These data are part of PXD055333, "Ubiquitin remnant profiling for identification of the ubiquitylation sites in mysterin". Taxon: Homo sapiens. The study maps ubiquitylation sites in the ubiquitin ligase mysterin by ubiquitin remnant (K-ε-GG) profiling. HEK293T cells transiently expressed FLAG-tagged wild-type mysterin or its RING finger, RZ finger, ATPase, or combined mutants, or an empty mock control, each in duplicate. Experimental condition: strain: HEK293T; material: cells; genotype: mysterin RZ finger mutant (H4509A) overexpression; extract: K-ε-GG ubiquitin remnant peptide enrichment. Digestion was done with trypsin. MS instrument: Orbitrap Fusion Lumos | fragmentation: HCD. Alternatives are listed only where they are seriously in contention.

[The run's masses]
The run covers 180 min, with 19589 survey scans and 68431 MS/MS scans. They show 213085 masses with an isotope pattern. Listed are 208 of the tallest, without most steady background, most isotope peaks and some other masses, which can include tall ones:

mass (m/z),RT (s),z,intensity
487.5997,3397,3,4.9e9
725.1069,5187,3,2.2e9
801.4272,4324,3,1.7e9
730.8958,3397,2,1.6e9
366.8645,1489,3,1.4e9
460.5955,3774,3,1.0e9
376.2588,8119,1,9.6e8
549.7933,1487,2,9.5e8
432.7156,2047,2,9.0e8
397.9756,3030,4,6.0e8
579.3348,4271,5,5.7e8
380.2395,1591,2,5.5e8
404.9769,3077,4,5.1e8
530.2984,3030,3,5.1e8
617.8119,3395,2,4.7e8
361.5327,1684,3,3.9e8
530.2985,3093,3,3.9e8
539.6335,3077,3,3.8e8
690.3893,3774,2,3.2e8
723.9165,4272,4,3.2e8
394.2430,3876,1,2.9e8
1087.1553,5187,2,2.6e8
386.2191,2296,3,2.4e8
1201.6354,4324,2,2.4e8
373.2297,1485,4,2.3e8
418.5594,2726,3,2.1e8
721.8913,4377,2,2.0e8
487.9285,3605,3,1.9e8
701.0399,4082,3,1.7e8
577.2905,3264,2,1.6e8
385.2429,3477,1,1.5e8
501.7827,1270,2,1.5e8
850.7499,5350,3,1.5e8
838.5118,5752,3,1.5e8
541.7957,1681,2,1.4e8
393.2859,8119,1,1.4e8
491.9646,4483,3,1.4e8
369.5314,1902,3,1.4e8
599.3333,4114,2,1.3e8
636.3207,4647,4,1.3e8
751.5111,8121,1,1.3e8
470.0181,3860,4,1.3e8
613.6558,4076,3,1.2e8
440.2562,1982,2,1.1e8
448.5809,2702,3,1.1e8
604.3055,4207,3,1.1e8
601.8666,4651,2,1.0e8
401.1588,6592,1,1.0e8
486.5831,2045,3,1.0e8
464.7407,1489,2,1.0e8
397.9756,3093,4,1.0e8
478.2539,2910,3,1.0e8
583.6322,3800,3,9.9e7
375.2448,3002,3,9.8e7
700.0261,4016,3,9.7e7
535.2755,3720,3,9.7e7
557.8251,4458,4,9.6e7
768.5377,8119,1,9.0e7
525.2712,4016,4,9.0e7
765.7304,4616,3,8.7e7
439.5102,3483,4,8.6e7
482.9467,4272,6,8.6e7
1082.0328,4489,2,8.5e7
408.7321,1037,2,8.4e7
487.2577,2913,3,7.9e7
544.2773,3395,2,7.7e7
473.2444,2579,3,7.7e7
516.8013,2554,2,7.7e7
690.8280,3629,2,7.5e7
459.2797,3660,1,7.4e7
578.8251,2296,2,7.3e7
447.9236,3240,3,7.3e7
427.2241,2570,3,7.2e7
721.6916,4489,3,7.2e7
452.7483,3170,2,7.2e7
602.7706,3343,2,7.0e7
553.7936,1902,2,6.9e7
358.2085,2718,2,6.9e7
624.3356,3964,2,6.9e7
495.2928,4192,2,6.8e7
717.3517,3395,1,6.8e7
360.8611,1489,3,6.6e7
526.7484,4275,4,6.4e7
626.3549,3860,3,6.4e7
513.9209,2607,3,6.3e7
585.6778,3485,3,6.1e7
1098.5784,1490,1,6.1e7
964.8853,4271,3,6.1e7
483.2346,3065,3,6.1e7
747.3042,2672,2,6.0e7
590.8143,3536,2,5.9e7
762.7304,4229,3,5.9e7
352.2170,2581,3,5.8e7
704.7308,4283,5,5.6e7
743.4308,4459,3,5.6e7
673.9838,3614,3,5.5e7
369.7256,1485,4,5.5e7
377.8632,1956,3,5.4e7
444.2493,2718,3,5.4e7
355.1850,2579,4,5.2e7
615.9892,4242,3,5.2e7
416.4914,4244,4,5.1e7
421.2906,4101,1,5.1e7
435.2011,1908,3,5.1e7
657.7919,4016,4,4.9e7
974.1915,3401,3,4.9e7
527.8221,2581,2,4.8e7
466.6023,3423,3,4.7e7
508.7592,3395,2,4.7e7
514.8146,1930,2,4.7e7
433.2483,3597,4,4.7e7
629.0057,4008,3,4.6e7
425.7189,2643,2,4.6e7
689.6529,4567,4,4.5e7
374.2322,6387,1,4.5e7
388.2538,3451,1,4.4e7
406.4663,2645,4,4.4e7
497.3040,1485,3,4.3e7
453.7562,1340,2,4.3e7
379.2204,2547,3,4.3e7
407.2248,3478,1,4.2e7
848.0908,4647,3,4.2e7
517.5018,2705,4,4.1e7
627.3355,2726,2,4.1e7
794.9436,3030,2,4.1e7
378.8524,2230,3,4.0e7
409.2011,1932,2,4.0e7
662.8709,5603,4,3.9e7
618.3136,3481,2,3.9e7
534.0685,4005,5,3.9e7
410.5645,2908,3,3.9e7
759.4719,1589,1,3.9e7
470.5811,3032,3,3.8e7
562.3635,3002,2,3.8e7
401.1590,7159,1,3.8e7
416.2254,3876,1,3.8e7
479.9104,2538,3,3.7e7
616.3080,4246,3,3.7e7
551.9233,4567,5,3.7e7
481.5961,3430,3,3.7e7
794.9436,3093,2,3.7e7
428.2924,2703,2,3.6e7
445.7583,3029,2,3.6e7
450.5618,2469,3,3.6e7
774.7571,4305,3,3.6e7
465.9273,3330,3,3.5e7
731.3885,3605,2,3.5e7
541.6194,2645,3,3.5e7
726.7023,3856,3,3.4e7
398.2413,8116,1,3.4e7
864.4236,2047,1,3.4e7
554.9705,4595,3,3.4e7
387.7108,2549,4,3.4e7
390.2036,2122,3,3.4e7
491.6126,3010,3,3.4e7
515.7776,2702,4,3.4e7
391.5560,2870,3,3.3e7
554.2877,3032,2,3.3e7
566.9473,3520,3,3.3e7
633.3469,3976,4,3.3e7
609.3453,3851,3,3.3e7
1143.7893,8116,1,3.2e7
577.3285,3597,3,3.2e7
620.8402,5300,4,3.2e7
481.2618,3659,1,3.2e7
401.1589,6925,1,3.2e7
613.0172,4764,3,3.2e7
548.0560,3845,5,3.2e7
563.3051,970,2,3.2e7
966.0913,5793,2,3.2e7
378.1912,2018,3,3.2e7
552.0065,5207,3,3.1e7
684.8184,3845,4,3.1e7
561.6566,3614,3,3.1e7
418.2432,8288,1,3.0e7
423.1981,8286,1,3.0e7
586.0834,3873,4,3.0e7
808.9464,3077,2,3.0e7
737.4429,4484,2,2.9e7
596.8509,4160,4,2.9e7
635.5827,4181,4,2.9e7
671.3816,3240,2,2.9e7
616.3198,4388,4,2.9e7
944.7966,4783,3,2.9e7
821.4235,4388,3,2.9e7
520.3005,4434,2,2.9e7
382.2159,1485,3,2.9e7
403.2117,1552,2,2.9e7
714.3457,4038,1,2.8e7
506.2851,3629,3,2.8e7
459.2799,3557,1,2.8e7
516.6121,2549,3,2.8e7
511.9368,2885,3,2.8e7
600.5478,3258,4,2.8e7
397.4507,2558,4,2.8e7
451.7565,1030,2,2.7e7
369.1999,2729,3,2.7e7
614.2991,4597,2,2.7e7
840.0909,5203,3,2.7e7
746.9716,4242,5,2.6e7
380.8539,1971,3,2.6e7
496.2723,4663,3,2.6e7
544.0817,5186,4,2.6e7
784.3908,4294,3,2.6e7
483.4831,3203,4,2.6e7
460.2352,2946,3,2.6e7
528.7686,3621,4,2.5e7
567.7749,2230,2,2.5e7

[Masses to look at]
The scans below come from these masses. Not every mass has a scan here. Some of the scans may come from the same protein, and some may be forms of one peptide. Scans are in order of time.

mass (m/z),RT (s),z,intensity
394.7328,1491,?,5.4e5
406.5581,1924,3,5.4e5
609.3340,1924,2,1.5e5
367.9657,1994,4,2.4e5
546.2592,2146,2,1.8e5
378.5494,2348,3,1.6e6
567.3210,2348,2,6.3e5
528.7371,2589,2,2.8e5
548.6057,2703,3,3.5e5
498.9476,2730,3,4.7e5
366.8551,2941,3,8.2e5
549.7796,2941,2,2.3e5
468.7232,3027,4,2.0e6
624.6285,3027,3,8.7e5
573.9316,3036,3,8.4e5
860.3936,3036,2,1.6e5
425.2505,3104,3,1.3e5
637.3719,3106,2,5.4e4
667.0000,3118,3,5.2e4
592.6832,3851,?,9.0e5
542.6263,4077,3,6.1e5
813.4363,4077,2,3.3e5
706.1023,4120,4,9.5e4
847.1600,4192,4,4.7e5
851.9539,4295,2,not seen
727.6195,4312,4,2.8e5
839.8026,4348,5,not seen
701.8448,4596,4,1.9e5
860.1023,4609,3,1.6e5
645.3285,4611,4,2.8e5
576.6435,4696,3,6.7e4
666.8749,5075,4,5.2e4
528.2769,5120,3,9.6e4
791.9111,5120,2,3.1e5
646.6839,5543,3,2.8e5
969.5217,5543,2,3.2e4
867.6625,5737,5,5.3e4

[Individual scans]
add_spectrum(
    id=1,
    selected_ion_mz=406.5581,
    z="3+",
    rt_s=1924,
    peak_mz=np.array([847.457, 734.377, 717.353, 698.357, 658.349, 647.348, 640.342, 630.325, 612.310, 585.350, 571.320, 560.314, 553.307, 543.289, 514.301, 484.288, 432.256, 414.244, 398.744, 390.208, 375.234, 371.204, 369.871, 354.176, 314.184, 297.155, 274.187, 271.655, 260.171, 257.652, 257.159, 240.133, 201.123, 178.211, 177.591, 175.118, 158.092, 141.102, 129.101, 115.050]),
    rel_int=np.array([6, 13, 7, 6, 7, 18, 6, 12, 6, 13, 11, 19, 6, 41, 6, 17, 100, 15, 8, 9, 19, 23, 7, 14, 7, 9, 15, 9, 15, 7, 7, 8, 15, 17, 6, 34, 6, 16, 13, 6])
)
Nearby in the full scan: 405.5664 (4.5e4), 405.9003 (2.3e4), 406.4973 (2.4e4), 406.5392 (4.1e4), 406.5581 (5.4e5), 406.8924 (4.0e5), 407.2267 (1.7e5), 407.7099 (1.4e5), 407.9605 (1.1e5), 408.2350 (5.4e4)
Matched peaks: 175.12 (y_1) | 274.19 (y_2) | 375.23 (y_3) | 432.26 (y_4) | 560.31 (y_5) | 647.35 (y_6) | 734.38 (y_7) | 847.46 (y_8) | 371.20 (b_2) | 484.29 (b_3) | 571.32 (b_4) | 658.35 (b_5) | 158.09 (y_1-NH3) | 257.16 (y_2-NH3) | 414.24 (y_4-H2O) | 543.29 (y_5-NH3) | 271.66 (y_5-H2O(2+)) | 630.33 (y_6-NH3) | 717.35 (y_7-NH3) | 354.18 (b_2-NH3) | 177.59 (b_2-NH3(2+)) | 553.31 (b_4-H2O) | 640.34 (b_5-H2O) | 201.12 (internal LS)
Assignment: K(gg)QLSSQGTVR
Posterior probability: 0.99
Protein: E3 ubiquitin-protein ligase makorin-2 (MKRN2, Q9H000)

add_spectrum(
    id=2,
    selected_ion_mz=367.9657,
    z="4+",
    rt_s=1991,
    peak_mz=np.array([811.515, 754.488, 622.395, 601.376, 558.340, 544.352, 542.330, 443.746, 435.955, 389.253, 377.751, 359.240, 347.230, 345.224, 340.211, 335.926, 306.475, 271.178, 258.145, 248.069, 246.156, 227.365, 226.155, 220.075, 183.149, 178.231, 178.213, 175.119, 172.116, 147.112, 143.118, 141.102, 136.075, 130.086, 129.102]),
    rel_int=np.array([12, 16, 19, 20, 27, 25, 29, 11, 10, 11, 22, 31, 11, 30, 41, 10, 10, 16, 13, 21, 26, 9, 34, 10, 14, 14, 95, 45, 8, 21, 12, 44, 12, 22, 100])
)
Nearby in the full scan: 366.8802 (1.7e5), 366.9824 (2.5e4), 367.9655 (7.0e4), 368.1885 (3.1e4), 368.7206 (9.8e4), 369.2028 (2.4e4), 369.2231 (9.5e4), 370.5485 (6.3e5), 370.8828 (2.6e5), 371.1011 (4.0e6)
Matched peaks: 175.12 (y_1) | 246.16 (y_2) | 359.24 (y_3) | 544.35 (y_5) | 754.49 (y_7) | 377.75 (y_7(2+)) | 248.07 (b_2) | 220.08 (a_2)
Assignment: SC(cam)K(gg)PKPIGKLAR
Posterior probability: 0.60
Competing matches: SC(cam)KPK(gg)PIGKLAR (0.35)
The fragments leave the site open.
Protein: C-1-tetrahydrofolate synthase, cytoplasmic (MTHFD1, P11586)

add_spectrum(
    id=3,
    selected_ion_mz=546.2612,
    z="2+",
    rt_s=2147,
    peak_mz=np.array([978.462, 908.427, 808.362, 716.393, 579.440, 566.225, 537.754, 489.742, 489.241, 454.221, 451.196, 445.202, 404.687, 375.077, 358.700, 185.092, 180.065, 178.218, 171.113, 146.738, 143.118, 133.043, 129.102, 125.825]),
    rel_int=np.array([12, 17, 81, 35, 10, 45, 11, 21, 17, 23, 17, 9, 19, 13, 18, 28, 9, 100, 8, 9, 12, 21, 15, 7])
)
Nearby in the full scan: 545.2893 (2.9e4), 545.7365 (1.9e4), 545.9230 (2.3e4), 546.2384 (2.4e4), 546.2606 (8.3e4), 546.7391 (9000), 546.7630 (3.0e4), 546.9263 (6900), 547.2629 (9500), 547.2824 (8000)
Matched peaks: 451.20 (y_4) | 566.23 (y_5) | 808.36 (y_6) | 404.69 (y_6(2+)) | 454.22 (y_7(2+)) | 978.46 (y_8) | 489.74 (y_8(2+)) | 185.09 (b_2) | 129.10 (y_1-H2O) | 537.75 (precursor-NH3(2+)) | 143.12 (internal AV-CO) | 171.11 (internal AV) | 445.20 (internal K(gg)DS) | 133.04 (imm(C(cam)))
Assignment: (ac)-AAVK(gg)DSC(cam)GK
Posterior probability: 0.99
Protein: Prefoldin subunit 3 (VBP1, P61758)

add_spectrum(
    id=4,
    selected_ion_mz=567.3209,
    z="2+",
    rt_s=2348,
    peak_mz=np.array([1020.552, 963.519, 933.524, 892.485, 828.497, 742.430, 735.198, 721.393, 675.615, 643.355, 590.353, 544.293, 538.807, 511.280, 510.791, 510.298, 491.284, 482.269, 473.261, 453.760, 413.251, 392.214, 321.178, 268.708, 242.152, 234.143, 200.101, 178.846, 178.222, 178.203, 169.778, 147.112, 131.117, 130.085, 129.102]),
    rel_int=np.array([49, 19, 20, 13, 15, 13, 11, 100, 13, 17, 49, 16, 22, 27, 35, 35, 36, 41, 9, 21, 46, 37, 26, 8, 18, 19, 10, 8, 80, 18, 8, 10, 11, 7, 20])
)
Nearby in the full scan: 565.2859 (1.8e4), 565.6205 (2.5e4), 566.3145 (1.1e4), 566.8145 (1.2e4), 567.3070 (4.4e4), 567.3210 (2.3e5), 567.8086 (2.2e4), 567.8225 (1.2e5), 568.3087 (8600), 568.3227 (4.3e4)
Matched peaks: 147.11 (y_1) | 234.14 (y_2) | 321.18 (y_3) | 392.21 (y_4) | 491.28 (y_5) | 590.35 (y_6) | 721.39 (y_7) | 482.27 (y_8(2+)) | 1020.55 (y_9) | 413.25 (b_3) | 544.29 (b_4) | 643.36 (b_5) | 742.43 (b_6) | 129.10 (y_1-H2O) | 130.09 (y_1-NH3) | 473.26 (y_8-H2O(2+))
Assignment: LGK(gg)MVVASSK
Posterior probability: 0.99
Protein: C-1-tetrahydrofolate synthase, cytoplasmic (MTHFD1, P11586)

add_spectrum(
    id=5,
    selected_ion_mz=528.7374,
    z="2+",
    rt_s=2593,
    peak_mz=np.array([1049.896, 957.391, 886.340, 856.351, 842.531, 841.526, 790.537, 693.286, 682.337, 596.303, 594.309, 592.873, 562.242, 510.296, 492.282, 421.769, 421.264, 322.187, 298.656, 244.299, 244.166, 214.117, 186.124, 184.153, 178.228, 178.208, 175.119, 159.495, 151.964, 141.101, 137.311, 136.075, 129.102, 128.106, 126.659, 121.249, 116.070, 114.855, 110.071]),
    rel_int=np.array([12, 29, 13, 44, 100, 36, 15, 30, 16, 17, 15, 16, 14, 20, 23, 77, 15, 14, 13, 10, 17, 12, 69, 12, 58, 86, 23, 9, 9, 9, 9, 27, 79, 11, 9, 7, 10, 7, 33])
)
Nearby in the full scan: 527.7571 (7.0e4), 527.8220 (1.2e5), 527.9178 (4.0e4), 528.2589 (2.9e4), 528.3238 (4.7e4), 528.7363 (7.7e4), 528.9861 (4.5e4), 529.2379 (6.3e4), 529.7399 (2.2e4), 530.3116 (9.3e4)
Matched peaks: 175.12 (y_1) | 562.24 (y_4) | 693.29 (y_5) | 856.35 (y_6) | 957.39 (y_7) | 136.08 (imm(Y))
Assignment: VTYMEEER
Posterior probability: 0.95
Protein: Heat shock 70 kDa protein 4 (HSPA4, P34932)

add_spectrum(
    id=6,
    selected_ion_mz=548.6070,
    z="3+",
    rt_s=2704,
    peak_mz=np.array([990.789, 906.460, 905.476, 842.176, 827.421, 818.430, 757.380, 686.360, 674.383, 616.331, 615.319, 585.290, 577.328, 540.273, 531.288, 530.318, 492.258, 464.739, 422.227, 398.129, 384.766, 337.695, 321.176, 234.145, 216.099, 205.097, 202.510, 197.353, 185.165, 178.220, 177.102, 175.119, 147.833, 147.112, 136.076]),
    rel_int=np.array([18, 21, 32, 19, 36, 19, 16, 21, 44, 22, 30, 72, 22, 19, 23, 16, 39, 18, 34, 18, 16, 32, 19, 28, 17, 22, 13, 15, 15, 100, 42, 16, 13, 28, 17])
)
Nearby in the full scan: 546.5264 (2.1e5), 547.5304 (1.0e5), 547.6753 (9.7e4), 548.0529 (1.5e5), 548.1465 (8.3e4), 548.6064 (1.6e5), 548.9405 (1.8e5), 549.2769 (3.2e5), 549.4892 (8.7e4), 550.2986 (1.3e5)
Matched peaks: 147.11 (y_1) | 234.15 (y_2) | 577.33 (y_4) | 674.38 (y_5) | 337.70 (y_5(2+)) | 818.43 (y_7) | 905.48 (y_8) | 531.29 (y_10(2+)) | 205.10 (b_2) | 177.10 (a_2) | 136.08 (imm(Y))
Assignment: GFSQYGVSGSPTK(gg)SK
Posterior probability: 0.98
Protein: GATOR2 complex protein MIOS (MIOS, Q9NXC5)

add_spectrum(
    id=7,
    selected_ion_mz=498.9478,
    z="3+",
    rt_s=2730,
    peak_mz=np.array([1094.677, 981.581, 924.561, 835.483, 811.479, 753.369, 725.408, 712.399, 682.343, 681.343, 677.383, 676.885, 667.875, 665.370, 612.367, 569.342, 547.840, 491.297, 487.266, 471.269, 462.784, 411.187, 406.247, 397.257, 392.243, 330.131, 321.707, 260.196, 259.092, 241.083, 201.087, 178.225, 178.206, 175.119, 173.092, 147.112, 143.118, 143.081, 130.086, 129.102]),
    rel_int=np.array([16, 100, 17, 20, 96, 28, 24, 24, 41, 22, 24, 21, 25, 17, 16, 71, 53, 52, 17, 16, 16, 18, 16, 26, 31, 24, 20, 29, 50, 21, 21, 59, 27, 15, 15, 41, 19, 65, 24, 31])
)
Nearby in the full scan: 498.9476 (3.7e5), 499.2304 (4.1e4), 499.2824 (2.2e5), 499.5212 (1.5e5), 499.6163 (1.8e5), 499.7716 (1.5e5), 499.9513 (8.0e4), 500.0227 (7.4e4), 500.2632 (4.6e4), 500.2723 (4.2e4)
Matched peaks: 147.11 (y_1) | 260.20 (y_2) | 397.26 (y_3) | 569.34 (y_5) | 811.48 (y_6) | 406.25 (y_6(2+)) | 924.56 (y_7) | 462.78 (y_7(2+)) | 981.58 (y_8) | 491.30 (y_8(2+)) | 1094.68 (y_9) | 547.84 (y_9(2+)) | 612.37 (y_10(2+)) | 676.89 (y_11(2+)) | 712.40 (y_12(2+)) | 143.08 (b_2) | 129.10 (y_1-H2O) | 130.09 (y_1-NH3) | 667.88 (y_11-H2O(2+)) | 173.09 (internal AT) | 201.09 (internal AE) | 241.08 (internal EE-H2O) | 259.09 (internal EE) | 330.13 (internal AEE) | 677.38 (y_11(2+) isotope)
Assignment: AAEEIGIK(gg)ATHIK
Posterior probability: 0.99
Protein: C-1-tetrahydrofolate synthase, cytoplasmic (MTHFD1, P11586)

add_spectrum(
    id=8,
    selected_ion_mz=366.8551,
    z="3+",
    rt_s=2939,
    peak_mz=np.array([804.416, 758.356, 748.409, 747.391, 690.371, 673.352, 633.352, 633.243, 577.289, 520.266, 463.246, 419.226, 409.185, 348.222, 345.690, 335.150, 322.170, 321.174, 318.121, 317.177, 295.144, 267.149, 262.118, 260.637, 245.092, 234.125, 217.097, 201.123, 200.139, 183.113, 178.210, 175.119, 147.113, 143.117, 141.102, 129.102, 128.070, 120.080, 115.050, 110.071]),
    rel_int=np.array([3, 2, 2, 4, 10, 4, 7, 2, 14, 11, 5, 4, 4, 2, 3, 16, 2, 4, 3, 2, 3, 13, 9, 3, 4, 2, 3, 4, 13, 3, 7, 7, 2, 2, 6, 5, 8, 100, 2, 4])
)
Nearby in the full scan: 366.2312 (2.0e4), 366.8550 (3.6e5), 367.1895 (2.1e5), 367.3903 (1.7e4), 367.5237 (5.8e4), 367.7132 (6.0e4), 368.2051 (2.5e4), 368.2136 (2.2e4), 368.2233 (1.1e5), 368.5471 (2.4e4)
Matched peaks: 175.12 (y_1) | 335.15 (y_2) | 577.29 (y_3) | 690.37 (y_4) | 345.69 (y_4(2+)) | 804.42 (y_5) | 295.14 (b_2) | 409.19 (b_3) | 318.12 (y_2-NH3) | 673.35 (y_4-NH3) | 267.15 (a_2) | 234.13 (internal FN-CO) | 262.12 (internal FN) | 120.08 (imm(F))
Assignment: FFNIK(gg)C(cam)R
Posterior probability: 0.99
Protein: C-1-tetrahydrofolate synthase, cytoplasmic (MTHFD1, P11586) (or a close relative)

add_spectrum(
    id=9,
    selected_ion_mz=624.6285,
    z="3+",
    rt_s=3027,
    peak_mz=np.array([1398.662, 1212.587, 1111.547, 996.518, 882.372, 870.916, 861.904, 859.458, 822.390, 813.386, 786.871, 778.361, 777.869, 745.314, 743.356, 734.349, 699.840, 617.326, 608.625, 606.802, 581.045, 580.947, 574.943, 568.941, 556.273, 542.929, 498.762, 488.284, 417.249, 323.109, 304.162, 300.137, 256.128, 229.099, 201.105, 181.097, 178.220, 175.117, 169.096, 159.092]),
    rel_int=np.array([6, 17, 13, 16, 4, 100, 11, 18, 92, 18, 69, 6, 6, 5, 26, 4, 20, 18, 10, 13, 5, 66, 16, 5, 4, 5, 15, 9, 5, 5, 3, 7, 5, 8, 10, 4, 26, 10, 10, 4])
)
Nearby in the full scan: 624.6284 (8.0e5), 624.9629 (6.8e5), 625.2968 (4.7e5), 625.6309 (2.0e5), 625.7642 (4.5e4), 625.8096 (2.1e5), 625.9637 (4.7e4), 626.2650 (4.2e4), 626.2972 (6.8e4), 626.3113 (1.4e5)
Matched peaks: 175.12 (y_1) | 304.16 (y_2) | 417.25 (y_3) | 488.28 (y_4) | 617.33 (y_5) | 859.46 (y_6) | 996.52 (y_7) | 498.76 (y_7(2+)) | 1111.55 (y_8) | 556.27 (y_8(2+)) | 1212.59 (y_9) | 606.80 (y_9(2+)) | 1398.66 (y_10) | 699.84 (y_10(2+)) | 743.36 (y_11(2+)) | 786.87 (y_12(2+)) | 822.39 (y_13(2+)) | 870.92 (y_14(2+)) | 580.95 (y_14(3+)) | 229.10 (b_2) | 300.14 (b_3) | 734.35 (y_11-H2O(2+)) | 777.87 (y_12-H2O(2+)) | 778.36 (y_12-NH3(2+)) | 813.39 (y_13-H2O(2+)) | 861.90 (y_14-H2O(2+)) | 201.11 (a_2) | 169.10 (internal PA) | 256.13 (internal PAS) | 159.09 (imm(W))
Assignment: MPASSWTDHK(gg)EALER
Posterior probability: 0.99
Protein: Cortexin-1 (CTXN1, P60606)

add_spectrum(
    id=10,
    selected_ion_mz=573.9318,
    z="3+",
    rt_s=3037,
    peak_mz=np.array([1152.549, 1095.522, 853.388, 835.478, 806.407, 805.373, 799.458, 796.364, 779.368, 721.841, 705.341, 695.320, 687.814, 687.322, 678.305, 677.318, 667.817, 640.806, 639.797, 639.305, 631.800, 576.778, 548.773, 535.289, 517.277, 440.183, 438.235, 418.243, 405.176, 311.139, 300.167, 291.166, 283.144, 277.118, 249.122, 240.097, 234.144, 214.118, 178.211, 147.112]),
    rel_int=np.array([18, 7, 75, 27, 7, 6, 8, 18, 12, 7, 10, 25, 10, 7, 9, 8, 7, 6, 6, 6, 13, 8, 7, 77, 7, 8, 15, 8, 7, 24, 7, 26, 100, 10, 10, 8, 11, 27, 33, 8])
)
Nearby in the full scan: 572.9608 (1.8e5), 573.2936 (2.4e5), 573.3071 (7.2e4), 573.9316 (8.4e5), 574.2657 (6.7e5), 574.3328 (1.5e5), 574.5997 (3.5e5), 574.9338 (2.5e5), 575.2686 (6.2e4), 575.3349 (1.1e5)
Matched peaks: 147.11 (y_1) | 234.14 (y_2) | 291.17 (y_3) | 438.24 (y_4) | 535.29 (y_5) | 695.32 (y_6) | 796.36 (y_7) | 853.39 (y_8) | 1095.52 (y_9) | 1152.55 (y_10) | 576.78 (y_10(2+)) | 640.81 (y_11(2+)) | 311.14 (b_2) | 440.18 (b_3) | 517.28 (y_5-H2O) | 631.80 (y_11-H2O(2+)) | 283.14 (a_2) | 249.12 (internal FE-CO) | 277.12 (internal FE) | 300.17 (internal GK(gg)) | 405.18 (internal FEQ)
Assignment: YFEQGK(gg)GTC(cam)PFGSK
Posterior probability: 0.99
Protein: E3 ubiquitin-protein ligase makorin-2 (MKRN2, Q9H000)

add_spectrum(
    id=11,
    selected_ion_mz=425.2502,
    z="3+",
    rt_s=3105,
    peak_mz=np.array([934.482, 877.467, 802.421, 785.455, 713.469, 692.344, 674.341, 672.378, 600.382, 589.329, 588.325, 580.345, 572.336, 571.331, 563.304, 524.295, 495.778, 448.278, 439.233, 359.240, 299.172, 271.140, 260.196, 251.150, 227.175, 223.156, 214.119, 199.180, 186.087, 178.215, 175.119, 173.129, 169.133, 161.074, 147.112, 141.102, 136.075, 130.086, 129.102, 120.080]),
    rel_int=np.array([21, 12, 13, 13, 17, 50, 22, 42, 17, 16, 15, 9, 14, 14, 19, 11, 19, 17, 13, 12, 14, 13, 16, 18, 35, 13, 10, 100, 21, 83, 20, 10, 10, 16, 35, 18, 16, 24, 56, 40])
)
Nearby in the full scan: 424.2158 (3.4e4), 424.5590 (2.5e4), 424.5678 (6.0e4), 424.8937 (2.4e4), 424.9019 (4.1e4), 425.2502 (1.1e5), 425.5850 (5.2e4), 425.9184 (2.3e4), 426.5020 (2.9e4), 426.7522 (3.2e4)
Matched peaks: 147.11 (y_1) | 260.20 (y_2) | 448.28 (y_4) | 563.30 (y_5) | 692.34 (y_6) | 934.48 (y_7) | 227.18 (b_2) | 129.10 (y_1-H2O) | 130.09 (y_1-NH3) | 674.34 (y_6-H2O) | 199.18 (a_2)
Assignment: LLLK(gg)EDSTLK
Posterior probability: 0.99
Protein: UPF0538 protein C2orf76 (C2orf76, Q3KRA6)

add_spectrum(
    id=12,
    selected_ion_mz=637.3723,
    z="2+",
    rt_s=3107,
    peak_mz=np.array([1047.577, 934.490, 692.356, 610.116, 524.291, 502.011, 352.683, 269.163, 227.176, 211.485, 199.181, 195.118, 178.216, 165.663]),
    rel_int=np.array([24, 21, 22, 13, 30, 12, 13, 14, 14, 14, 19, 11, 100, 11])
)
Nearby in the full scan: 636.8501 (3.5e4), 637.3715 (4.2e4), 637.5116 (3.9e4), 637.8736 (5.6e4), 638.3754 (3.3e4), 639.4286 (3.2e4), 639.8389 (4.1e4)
The same neutral mass as scan 11, at another charge and at about the same time. The peaks in common include scan 11's b_2, y_6 and y_7.
Matched peaks: 692.36 (y_6) | 934.49 (y_7) | 1047.58 (y_8) | 524.29 (y_8(2+)) | 227.18 (b_2) | 199.18 (a_2)
Assignment: LLLK(gg)EDSTLK
Posterior probability: 0.90
Protein: UPF0538 protein C2orf76 (C2orf76, Q3KRA6)

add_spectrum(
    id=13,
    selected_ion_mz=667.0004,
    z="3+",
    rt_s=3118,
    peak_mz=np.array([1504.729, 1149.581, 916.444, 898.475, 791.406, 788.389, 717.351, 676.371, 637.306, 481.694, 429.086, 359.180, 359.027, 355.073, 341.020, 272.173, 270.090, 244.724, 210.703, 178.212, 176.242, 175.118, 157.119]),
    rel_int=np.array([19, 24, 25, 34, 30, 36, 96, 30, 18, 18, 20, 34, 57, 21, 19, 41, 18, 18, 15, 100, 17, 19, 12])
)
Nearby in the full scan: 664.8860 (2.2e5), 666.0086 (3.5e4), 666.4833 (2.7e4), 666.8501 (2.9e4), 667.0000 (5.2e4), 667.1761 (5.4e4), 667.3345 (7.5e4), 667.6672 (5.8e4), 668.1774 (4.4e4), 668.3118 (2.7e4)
Matched peaks: 175.12 (y_1) | 717.35 (y_7) | 359.18 (y_7(2+)) | 788.39 (y_8) | 916.44 (y_9)
Assignment: MALK(gg)HMGSIQAPTGDTAR
Posterior probability: 0.60
Protein: HEAT repeat-containing protein 6 (HEATR6, Q6AI08), if the peptide is right

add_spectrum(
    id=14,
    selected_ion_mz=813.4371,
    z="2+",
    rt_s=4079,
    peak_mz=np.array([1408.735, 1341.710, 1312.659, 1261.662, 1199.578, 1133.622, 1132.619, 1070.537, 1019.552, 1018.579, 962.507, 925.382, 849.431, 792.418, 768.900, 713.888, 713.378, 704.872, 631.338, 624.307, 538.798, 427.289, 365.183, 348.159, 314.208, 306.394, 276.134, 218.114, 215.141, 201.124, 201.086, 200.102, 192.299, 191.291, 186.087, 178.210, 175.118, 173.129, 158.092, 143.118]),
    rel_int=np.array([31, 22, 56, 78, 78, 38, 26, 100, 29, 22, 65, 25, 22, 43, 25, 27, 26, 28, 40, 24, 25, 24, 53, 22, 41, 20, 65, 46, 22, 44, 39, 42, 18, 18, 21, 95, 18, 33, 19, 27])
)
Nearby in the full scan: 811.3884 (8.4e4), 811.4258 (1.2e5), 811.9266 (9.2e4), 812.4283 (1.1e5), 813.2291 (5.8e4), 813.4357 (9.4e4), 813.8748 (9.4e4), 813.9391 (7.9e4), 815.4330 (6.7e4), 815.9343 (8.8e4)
Matched peaks: 175.12 (y_1) | 624.31 (y_5) | 1070.54 (y_8) | 1199.58 (y_9) | 1312.66 (y_10) | 713.38 (y_11(2+)) | 201.12 (b_2) | 314.21 (b_3) | 427.29 (b_4) | 158.09 (y_1-NH3) | 849.43 (y_6-NH3) | 1408.74 (y_11-NH3) | 704.87 (y_11-NH3(2+)) | 173.13 (a_2)
Assignment: SIILEGFK(gg)SYAQR
Posterior probability: 0.99
Protein: Structural maintenance of chromosomes protein 2 (SMC2, O95347)

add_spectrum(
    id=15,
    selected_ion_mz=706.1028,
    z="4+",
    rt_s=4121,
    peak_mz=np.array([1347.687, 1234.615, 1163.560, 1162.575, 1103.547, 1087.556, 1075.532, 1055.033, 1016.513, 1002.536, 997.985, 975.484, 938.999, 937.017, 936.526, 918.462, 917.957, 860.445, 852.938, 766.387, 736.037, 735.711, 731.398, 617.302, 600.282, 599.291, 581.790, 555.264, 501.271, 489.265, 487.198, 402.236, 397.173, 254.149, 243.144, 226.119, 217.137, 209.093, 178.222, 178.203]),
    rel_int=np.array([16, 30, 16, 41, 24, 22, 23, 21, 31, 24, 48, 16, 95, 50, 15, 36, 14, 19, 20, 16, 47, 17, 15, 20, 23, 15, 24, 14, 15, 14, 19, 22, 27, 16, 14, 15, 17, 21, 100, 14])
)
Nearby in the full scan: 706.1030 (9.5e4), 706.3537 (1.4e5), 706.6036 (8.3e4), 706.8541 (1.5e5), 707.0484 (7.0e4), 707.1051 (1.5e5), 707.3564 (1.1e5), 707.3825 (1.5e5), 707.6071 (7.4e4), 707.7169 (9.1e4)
Matched peaks: 501.27 (y_4) | 917.96 (y_15(2+)) | 997.99 (y_16(2+)) | 735.71 (y_18(3+)) | 617.30 (b_6) | 487.20 (b_5-NH3) | 599.29 (b_6-H2O) | 600.28 (b_6-NH3)
Assignment: QGFGNLPIC(cam)MAK(gg)THLSLSHNPEQK
Posterior probability: 0.50
Competing matches: QGFGNLPIC(cam)MAKTHLSLSHNPEQK(gg) (0.05)
The fragments leave the site open.
Protein: C-1-tetrahydrofolate synthase, cytoplasmic (MTHFD1, P11586), if the peptide is right

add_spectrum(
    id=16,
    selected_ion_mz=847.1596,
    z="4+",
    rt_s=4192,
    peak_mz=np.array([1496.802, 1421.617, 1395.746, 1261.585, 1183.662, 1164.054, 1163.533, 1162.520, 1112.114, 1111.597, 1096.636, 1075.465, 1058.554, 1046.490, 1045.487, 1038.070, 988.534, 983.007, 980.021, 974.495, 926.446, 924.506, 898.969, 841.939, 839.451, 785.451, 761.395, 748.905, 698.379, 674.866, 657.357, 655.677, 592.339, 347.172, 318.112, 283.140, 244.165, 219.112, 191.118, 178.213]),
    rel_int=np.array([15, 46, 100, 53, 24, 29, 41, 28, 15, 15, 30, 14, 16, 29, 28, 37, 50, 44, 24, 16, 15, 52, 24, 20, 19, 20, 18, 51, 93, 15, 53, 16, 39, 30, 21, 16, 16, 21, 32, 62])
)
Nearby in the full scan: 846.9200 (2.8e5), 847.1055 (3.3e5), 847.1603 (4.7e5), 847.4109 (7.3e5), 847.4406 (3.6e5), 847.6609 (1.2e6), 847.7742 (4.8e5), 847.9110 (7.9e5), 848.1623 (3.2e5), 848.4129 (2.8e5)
Matched peaks: 657.36 (y_7) | 785.45 (y_8) | 1096.64 (y_11) | 1183.66 (y_12) | 592.34 (y_12(2+)) | 1395.75 (y_14) | 698.38 (y_14(2+)) | 1496.80 (y_15) | 748.91 (y_15(2+)) | 841.94 (y_16(2+)) | 898.97 (y_17(2+)) | 983.01 (y_19(2+)) | 655.68 (y_19(3+)) | 926.45 (y_26(3+)) | 219.11 (b_2) | 347.17 (b_3) | 1162.52 (b_10) | 1261.59 (b_11) | 1421.62 (b_12) | 974.50 (y_19-NH3(2+)) | 191.12 (a_2) | 283.14 (internal PAN)
Assignment: AFQYVETHGEVC(cam)PANWTPDSPTIKPSPAASK
Posterior probability: 0.90
Protein: Thioredoxin-dependent peroxide reductase, mitochondrial (PRDX3, P30048)

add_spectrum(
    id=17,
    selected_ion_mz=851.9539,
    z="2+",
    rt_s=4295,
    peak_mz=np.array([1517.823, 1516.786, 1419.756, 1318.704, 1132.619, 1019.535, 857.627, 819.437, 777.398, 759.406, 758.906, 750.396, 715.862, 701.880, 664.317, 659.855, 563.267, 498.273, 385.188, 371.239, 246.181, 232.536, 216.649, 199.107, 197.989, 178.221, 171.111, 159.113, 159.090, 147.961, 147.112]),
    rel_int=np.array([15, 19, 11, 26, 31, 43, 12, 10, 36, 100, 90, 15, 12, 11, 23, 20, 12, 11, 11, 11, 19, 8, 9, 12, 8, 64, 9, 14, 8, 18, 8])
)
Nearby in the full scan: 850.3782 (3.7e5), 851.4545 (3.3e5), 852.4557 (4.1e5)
Matched peaks: 147.11 (y_1) | 246.18 (y_2) | 563.27 (y_5) | 664.32 (y_6) | 777.40 (y_7) | 1019.54 (y_8) | 1132.62 (y_9) | 1318.70 (y_10) | 659.86 (y_10(2+)) | 1419.76 (y_11) | 1516.79 (y_12) | 758.91 (y_12(2+)) | 750.40 (y_12-NH3(2+)) | 159.11 (a_2) | 171.11 (internal PT-CO) | 199.11 (internal PT) | 385.19 (internal PTW) | 498.27 (internal PTWL) | 159.09 (imm(W)) | 759.41 (y_12(2+) isotope)
Assignment: SVPTWLK(gg)LTSDDVK
Posterior probability: 0.99
Protein: Small ribosomal subunit protein uS15 (RPS13, P62277)

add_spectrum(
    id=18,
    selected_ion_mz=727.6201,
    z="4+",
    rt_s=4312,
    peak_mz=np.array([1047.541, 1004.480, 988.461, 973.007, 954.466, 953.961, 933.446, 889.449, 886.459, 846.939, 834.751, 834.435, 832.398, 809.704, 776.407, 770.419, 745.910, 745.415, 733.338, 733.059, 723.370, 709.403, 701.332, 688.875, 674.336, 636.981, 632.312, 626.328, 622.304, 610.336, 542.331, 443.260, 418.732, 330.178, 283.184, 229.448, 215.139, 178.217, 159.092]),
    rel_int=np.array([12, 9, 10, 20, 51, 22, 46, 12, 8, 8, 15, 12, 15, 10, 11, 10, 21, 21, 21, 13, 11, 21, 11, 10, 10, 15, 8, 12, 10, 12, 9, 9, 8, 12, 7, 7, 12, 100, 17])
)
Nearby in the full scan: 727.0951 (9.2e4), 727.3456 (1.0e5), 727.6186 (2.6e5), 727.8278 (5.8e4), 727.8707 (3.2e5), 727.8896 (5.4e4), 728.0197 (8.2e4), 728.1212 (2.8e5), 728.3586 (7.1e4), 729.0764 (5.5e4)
Matched peaks: 733.34 (y_6) | 832.40 (y_7) | 933.45 (y_8) | 1004.48 (y_9) | 330.18 (b_2) | 443.26 (b_3) | 542.33 (b_4) | 688.88 (b_12(2+)) | 745.42 (b_13(2+)) | 886.46 (b_15-H2O(2+)) | 723.37 (precursor-NH3(4+)) | 159.09 (imm(W)) | 745.91 (b_13(2+) isotope)
Assignment: SK(gg)IVGAPMHDLLLWNNATVTTC(cam)HSK
Posterior probability: 0.90
Protein: C-1-tetrahydrofolate synthase, cytoplasmic (MTHFD1, P11586)

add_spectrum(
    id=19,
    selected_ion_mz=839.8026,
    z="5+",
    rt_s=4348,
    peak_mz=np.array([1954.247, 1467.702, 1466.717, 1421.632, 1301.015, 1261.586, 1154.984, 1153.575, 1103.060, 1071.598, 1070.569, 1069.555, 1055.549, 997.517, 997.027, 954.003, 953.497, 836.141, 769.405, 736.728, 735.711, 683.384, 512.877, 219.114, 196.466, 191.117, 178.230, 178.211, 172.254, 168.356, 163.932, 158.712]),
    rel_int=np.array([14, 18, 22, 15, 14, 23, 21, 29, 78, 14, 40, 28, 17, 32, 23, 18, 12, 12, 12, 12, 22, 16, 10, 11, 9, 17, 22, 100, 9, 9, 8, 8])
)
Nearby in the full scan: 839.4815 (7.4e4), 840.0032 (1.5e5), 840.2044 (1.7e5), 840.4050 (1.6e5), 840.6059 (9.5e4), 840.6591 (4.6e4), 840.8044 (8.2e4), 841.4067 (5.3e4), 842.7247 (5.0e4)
Against scan 16, the neutral mass is about 809.37 Da heavier. Shared peaks include scan 16's b_2, b_11 and b_12. Moved by the same mass, divided by the ion's charge: that scan's y_7 to 1466.72 (y_12 here), y_12(2+) to 997.03 (y_17(2+) here), y_14(2+) to 1103.06 (y_19(2+) here), y_15(2+) to 1153.58 (y_20(2+) here).
Matched peaks: 1466.72 (y_12) | 953.50 (y_16(2+)) | 997.03 (y_17(2+)) | 1103.06 (y_19(2+)) | 735.71 (y_19(3+)) | 1153.58 (y_20(2+)) | 769.41 (y_20(3+)) | 1467.70 (y_25(2+)) | 219.11 (b_2) | 1261.59 (b_11) | 1421.63 (b_12) | 191.12 (a_2) | 954.00 (y_16(2+) isotope)
Assignment: AFQYVETHGEVC(cam)PANWTPDSPTIKPSPAASK(gg)EYFQK
Posterior probability: 0.50
Competing matches: AFQYVETHGEVC(cam)PANWTPDSPTIKPSPAASKEYFQK(gg) (0.05)
The fragments leave the site open.
Protein: Thioredoxin-dependent peroxide reductase, mitochondrial (PRDX3, P30048), if the peptide is right

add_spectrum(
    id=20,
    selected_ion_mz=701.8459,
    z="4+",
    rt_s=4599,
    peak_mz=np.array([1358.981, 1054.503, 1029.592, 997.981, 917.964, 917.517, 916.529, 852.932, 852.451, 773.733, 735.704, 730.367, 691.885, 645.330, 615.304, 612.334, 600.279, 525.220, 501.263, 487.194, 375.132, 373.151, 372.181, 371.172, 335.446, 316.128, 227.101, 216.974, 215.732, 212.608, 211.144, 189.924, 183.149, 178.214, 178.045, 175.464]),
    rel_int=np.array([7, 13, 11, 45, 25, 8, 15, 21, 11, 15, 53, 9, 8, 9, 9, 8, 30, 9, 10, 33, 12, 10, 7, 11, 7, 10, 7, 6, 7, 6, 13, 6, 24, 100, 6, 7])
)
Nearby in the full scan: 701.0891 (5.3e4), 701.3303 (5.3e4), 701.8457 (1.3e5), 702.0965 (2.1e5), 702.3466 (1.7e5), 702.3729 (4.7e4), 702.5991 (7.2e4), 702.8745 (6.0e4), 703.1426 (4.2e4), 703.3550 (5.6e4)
Matched peaks: 501.26 (y_4) | 615.30 (y_5) | 645.33 (y_11(2+)) | 852.45 (y_14(2+)) | 917.96 (y_15(2+)) | 997.98 (y_16(2+)) | 1054.50 (y_17(2+)) | 735.70 (y_18(3+)) | 316.13 (b_3) | 373.15 (b_4) | 487.19 (b_5) | 600.28 (b_6) | 183.15 (internal LP-CO) | 211.14 (internal LP) | 227.10 (internal PE) | 371.17 (internal PIC(cam))
Assignment: (pyro)-QGFGNLPIC(cam)MAK(gg)THLSLSHNPEQK
Posterior probability: 0.90
Protein: C-1-tetrahydrofolate synthase, cytoplasmic (MTHFD1, P11586)

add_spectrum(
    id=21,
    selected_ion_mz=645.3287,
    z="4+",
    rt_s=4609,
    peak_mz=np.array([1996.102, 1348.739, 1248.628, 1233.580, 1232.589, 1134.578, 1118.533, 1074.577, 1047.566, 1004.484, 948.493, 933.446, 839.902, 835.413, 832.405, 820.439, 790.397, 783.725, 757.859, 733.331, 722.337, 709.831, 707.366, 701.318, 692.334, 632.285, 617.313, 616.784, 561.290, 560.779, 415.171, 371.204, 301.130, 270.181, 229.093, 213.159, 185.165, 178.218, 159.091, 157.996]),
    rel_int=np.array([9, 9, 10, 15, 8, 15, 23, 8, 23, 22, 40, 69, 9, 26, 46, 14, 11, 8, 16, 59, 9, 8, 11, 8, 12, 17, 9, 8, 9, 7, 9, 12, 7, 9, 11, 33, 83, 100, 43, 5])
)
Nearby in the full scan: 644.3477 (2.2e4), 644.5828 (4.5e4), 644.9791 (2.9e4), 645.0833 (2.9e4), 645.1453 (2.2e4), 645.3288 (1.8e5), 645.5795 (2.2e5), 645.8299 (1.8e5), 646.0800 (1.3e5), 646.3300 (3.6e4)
Compared with scan 18, this peptide measures about 329.17 Da lighter. Shared peaks include scan 18's y_6, y_7, y_8 and y_9. Moved by the same mass: that scan's b_4 to 213.16 (b_2 here).
Matched peaks: 371.20 (y_3) | 632.29 (y_5) | 733.33 (y_6) | 832.41 (y_7) | 933.45 (y_8) | 1004.48 (y_9) | 1118.53 (y_10) | 1232.59 (y_11) | 616.78 (y_11(2+)) | 709.83 (y_12(2+)) | 213.16 (b_2) | 270.18 (b_3) | 1047.57 (b_10) | 701.32 (y_12-NH3(2+)) | 757.86 (y_13-NH3(2+)) | 185.17 (a_2) | 229.09 (internal NN) | 301.13 (internal WN) | 415.17 (internal WNN) | 159.09 (imm(W))
Assignment: IVGAPMHDLLLWNNATVTTC(cam)HSK
Posterior probability: 0.99
Protein: C-1-tetrahydrofolate synthase, cytoplasmic (MTHFD1, P11586)

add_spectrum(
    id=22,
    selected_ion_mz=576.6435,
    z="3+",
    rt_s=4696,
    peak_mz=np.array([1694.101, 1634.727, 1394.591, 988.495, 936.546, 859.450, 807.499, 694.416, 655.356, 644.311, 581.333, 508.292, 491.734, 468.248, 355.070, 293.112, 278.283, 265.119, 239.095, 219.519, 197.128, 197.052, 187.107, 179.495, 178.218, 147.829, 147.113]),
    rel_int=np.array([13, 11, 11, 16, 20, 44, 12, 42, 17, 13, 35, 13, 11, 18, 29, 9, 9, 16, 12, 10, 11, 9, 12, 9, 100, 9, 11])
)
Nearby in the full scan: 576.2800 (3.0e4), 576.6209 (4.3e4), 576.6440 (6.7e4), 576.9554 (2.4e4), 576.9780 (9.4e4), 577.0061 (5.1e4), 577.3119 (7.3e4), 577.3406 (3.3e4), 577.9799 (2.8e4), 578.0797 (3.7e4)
Matched peaks: 147.11 (y_1) | 468.25 (y_4) | 581.33 (y_5) | 694.42 (y_6) | 936.55 (y_7) | 644.31 (b_5-NH3)
Assignment: QIQQYMK(gg)IISSFK
Posterior probability: 0.90
Protein: Heat shock 70 kDa protein 4 (HSPA4, P34932)

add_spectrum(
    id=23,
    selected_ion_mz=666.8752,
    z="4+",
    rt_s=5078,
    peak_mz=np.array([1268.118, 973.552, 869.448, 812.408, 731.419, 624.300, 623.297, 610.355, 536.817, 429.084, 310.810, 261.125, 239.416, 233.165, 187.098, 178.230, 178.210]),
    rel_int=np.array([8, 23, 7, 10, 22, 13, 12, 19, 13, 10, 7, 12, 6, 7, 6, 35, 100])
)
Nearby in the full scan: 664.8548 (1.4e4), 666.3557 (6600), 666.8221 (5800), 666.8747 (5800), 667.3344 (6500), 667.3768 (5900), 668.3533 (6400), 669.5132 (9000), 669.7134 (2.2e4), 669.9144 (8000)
Matched peaks: nothing assigned
Assignment: no confident match

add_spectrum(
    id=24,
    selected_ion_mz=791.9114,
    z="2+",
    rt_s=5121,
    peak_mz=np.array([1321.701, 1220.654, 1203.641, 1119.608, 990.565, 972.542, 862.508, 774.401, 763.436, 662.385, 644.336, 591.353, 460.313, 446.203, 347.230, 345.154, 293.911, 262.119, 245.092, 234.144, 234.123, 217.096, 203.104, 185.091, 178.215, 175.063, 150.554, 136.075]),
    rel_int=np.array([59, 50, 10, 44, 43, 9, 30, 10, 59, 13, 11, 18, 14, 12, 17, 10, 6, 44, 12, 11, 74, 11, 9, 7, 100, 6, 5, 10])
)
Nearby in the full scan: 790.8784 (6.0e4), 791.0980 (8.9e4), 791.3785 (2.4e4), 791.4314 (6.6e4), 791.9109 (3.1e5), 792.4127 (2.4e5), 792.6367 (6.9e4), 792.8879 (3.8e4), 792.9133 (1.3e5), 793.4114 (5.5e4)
Matched peaks: 234.14 (y_2) | 347.23 (y_3) | 460.31 (y_4) | 591.35 (y_5) | 662.39 (y_6) | 763.44 (y_7) | 862.51 (y_8) | 990.57 (y_9) | 1119.61 (y_10) | 1220.65 (y_11) | 1321.70 (y_12) | 262.12 (b_2) | 245.09 (b_2-NH3) | 345.15 (b_3-H2O) | 446.20 (b_4-H2O) | 234.12 (a_2) | 185.09 (internal TT-H2O) | 203.10 (internal TT)
Assignment: NFTTEQVTAMLLSK
Posterior probability: 0.99
Protein: Heat shock 70 kDa protein 4 (HSPA4, P34932)

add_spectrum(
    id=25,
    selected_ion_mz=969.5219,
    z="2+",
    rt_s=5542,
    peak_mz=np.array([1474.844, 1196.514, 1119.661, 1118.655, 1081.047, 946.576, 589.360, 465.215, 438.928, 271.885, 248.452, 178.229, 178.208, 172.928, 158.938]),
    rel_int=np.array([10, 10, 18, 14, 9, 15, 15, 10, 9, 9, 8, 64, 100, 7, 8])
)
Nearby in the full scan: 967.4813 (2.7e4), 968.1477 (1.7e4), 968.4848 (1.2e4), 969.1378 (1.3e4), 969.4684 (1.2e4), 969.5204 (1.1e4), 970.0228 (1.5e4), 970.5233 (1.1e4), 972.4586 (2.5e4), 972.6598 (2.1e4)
Against scan 24, this peptide measures about 355.22 Da heavier. Shifted by that mass: scan 24's y_2 to 589.36 (y_4 here), y_5 to 946.58 (y_7 here), y_7 to 1118.66 (y_9 here), y_10 to 1474.84 (y_12 here).
Matched peaks: 589.36 (y_4) | 946.58 (y_7) | 1118.66 (y_9) | 1474.84 (y_12) | 1119.66 (y_9 isotope)
Assignment: NFTTEQVTAMLLSK(gg)LK
Posterior probability: 0.85
Protein: Heat shock 70 kDa protein 4 (HSPA4, P34932)

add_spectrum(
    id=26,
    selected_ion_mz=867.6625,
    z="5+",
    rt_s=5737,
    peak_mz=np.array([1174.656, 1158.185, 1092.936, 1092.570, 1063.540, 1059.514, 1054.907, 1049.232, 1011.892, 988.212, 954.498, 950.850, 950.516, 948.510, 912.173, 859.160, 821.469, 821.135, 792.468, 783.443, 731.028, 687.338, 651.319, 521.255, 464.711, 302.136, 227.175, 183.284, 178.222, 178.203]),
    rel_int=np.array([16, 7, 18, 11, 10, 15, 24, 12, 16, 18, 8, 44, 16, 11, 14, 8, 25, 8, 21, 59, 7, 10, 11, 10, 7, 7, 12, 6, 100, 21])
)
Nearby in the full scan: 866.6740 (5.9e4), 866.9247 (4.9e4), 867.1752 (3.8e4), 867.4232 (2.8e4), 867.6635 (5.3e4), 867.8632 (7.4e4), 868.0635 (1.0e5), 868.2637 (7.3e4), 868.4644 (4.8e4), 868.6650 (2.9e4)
Matched peaks: nothing assigned
Assignment: unknown

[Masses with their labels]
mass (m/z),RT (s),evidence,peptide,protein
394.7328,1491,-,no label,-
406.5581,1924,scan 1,K(gg)QLSSQGTVR,MKRN2
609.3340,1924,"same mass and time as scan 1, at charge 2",K(gg)QLSSQGTVR,MKRN2
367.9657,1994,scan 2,SC(cam)K(gg)PKPIGKLAR (site uncertain),MTHFD1
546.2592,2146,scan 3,(ac)-AAVK(gg)DSC(cam)GK,VBP1
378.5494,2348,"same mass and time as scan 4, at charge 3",LGK(gg)MVVASSK,MTHFD1
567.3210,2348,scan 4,LGK(gg)MVVASSK,MTHFD1
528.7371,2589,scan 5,VTYMEEER,HSPA4
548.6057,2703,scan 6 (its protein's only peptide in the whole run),GFSQYGVSGSPTK(gg)SK,MIOS (rests on one peptide)
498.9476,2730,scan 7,AAEEIGIK(gg)ATHIK,MTHFD1
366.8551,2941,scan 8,FFNIK(gg)C(cam)R,MTHFD1 (or a close relative)
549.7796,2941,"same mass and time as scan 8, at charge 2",FFNIK(gg)C(cam)R,MTHFD1 (or a close relative)
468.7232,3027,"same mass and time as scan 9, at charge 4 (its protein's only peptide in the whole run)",MPASSWTDHK(gg)EALER,CTXN1 (rests on one peptide)
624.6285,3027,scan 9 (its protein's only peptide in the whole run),MPASSWTDHK(gg)EALER,CTXN1 (rests on one peptide)
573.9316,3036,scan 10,YFEQGK(gg)GTC(cam)PFGSK,MKRN2
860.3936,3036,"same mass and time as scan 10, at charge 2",YFEQGK(gg)GTC(cam)PFGSK,MKRN2
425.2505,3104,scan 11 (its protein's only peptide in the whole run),LLLK(gg)EDSTLK,C2orf76 (rests on one peptide)
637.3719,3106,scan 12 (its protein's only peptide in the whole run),LLLK(gg)EDSTLK,C2orf76 (rests on one peptide)
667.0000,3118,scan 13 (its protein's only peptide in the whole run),MALK(gg)HMGSIQAPTGDTAR (uncertain),"HEATR6, if the peptide is right (rests on one peptide)"
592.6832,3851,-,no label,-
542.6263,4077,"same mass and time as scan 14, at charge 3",SIILEGFK(gg)SYAQR,SMC2
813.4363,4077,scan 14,SIILEGFK(gg)SYAQR,SMC2
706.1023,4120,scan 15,QGFGNLPIC(cam)MAK(gg)THLSLSHNPEQK (uncertain),"MTHFD1, if the peptide is right"
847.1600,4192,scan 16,AFQYVETHGEVC(cam)PANWTPDSPTIKPSPAASK,PRDX3
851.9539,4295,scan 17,SVPTWLK(gg)LTSDDVK,RPS13
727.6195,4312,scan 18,SK(gg)IVGAPMHDLLLWNNATVTTC(cam)HSK,MTHFD1
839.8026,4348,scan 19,AFQYVETHGEVC(cam)PANWTPDSPTIKPSPAASK(gg)EYFQK (uncertain),"PRDX3, if the peptide is right"
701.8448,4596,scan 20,(pyro)-QGFGNLPIC(cam)MAK(gg)THLSLSHNPEQK,MTHFD1
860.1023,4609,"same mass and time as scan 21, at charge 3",IVGAPMHDLLLWNNATVTTC(cam)HSK,MTHFD1
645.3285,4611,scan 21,IVGAPMHDLLLWNNATVTTC(cam)HSK,MTHFD1
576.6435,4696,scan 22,QIQQYMK(gg)IISSFK,HSPA4
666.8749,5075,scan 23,no label,-
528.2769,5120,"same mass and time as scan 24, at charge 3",NFTTEQVTAMLLSK,HSPA4
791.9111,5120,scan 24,NFTTEQVTAMLLSK,HSPA4
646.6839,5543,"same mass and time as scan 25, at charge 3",NFTTEQVTAMLLSK(gg)LK,HSPA4
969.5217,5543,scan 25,NFTTEQVTAMLLSK(gg)LK,HSPA4
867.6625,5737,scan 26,no label,-

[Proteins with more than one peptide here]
- Scans 1 and 10: 2 peptides of E3 ubiquitin-protein ligase makorin-2 (MKRN2, Q9H000). These scans cover residues 329-342 and 362-371 of its 416 residues.
- Scans 2, 4, 7, 8, 18, 20 and 21: 7 peptides of C-1-tetrahydrofolate synthase, cytoplasmic (MTHFD1, P11586). These scans cover residues 59-71, 174-198, 325-336, 586-595, 680-686 and 855-878 of its 935 residues. 1 of the peptides could also come from a close relative. Scan 15 may belong here too.
- Scans 5, 22, 24 and 25: 4 peptides of Heat shock 70 kDa protein 4 (HSPA4, P34932). These scans cover residues 103-126 and 705-717 of its 840 residues.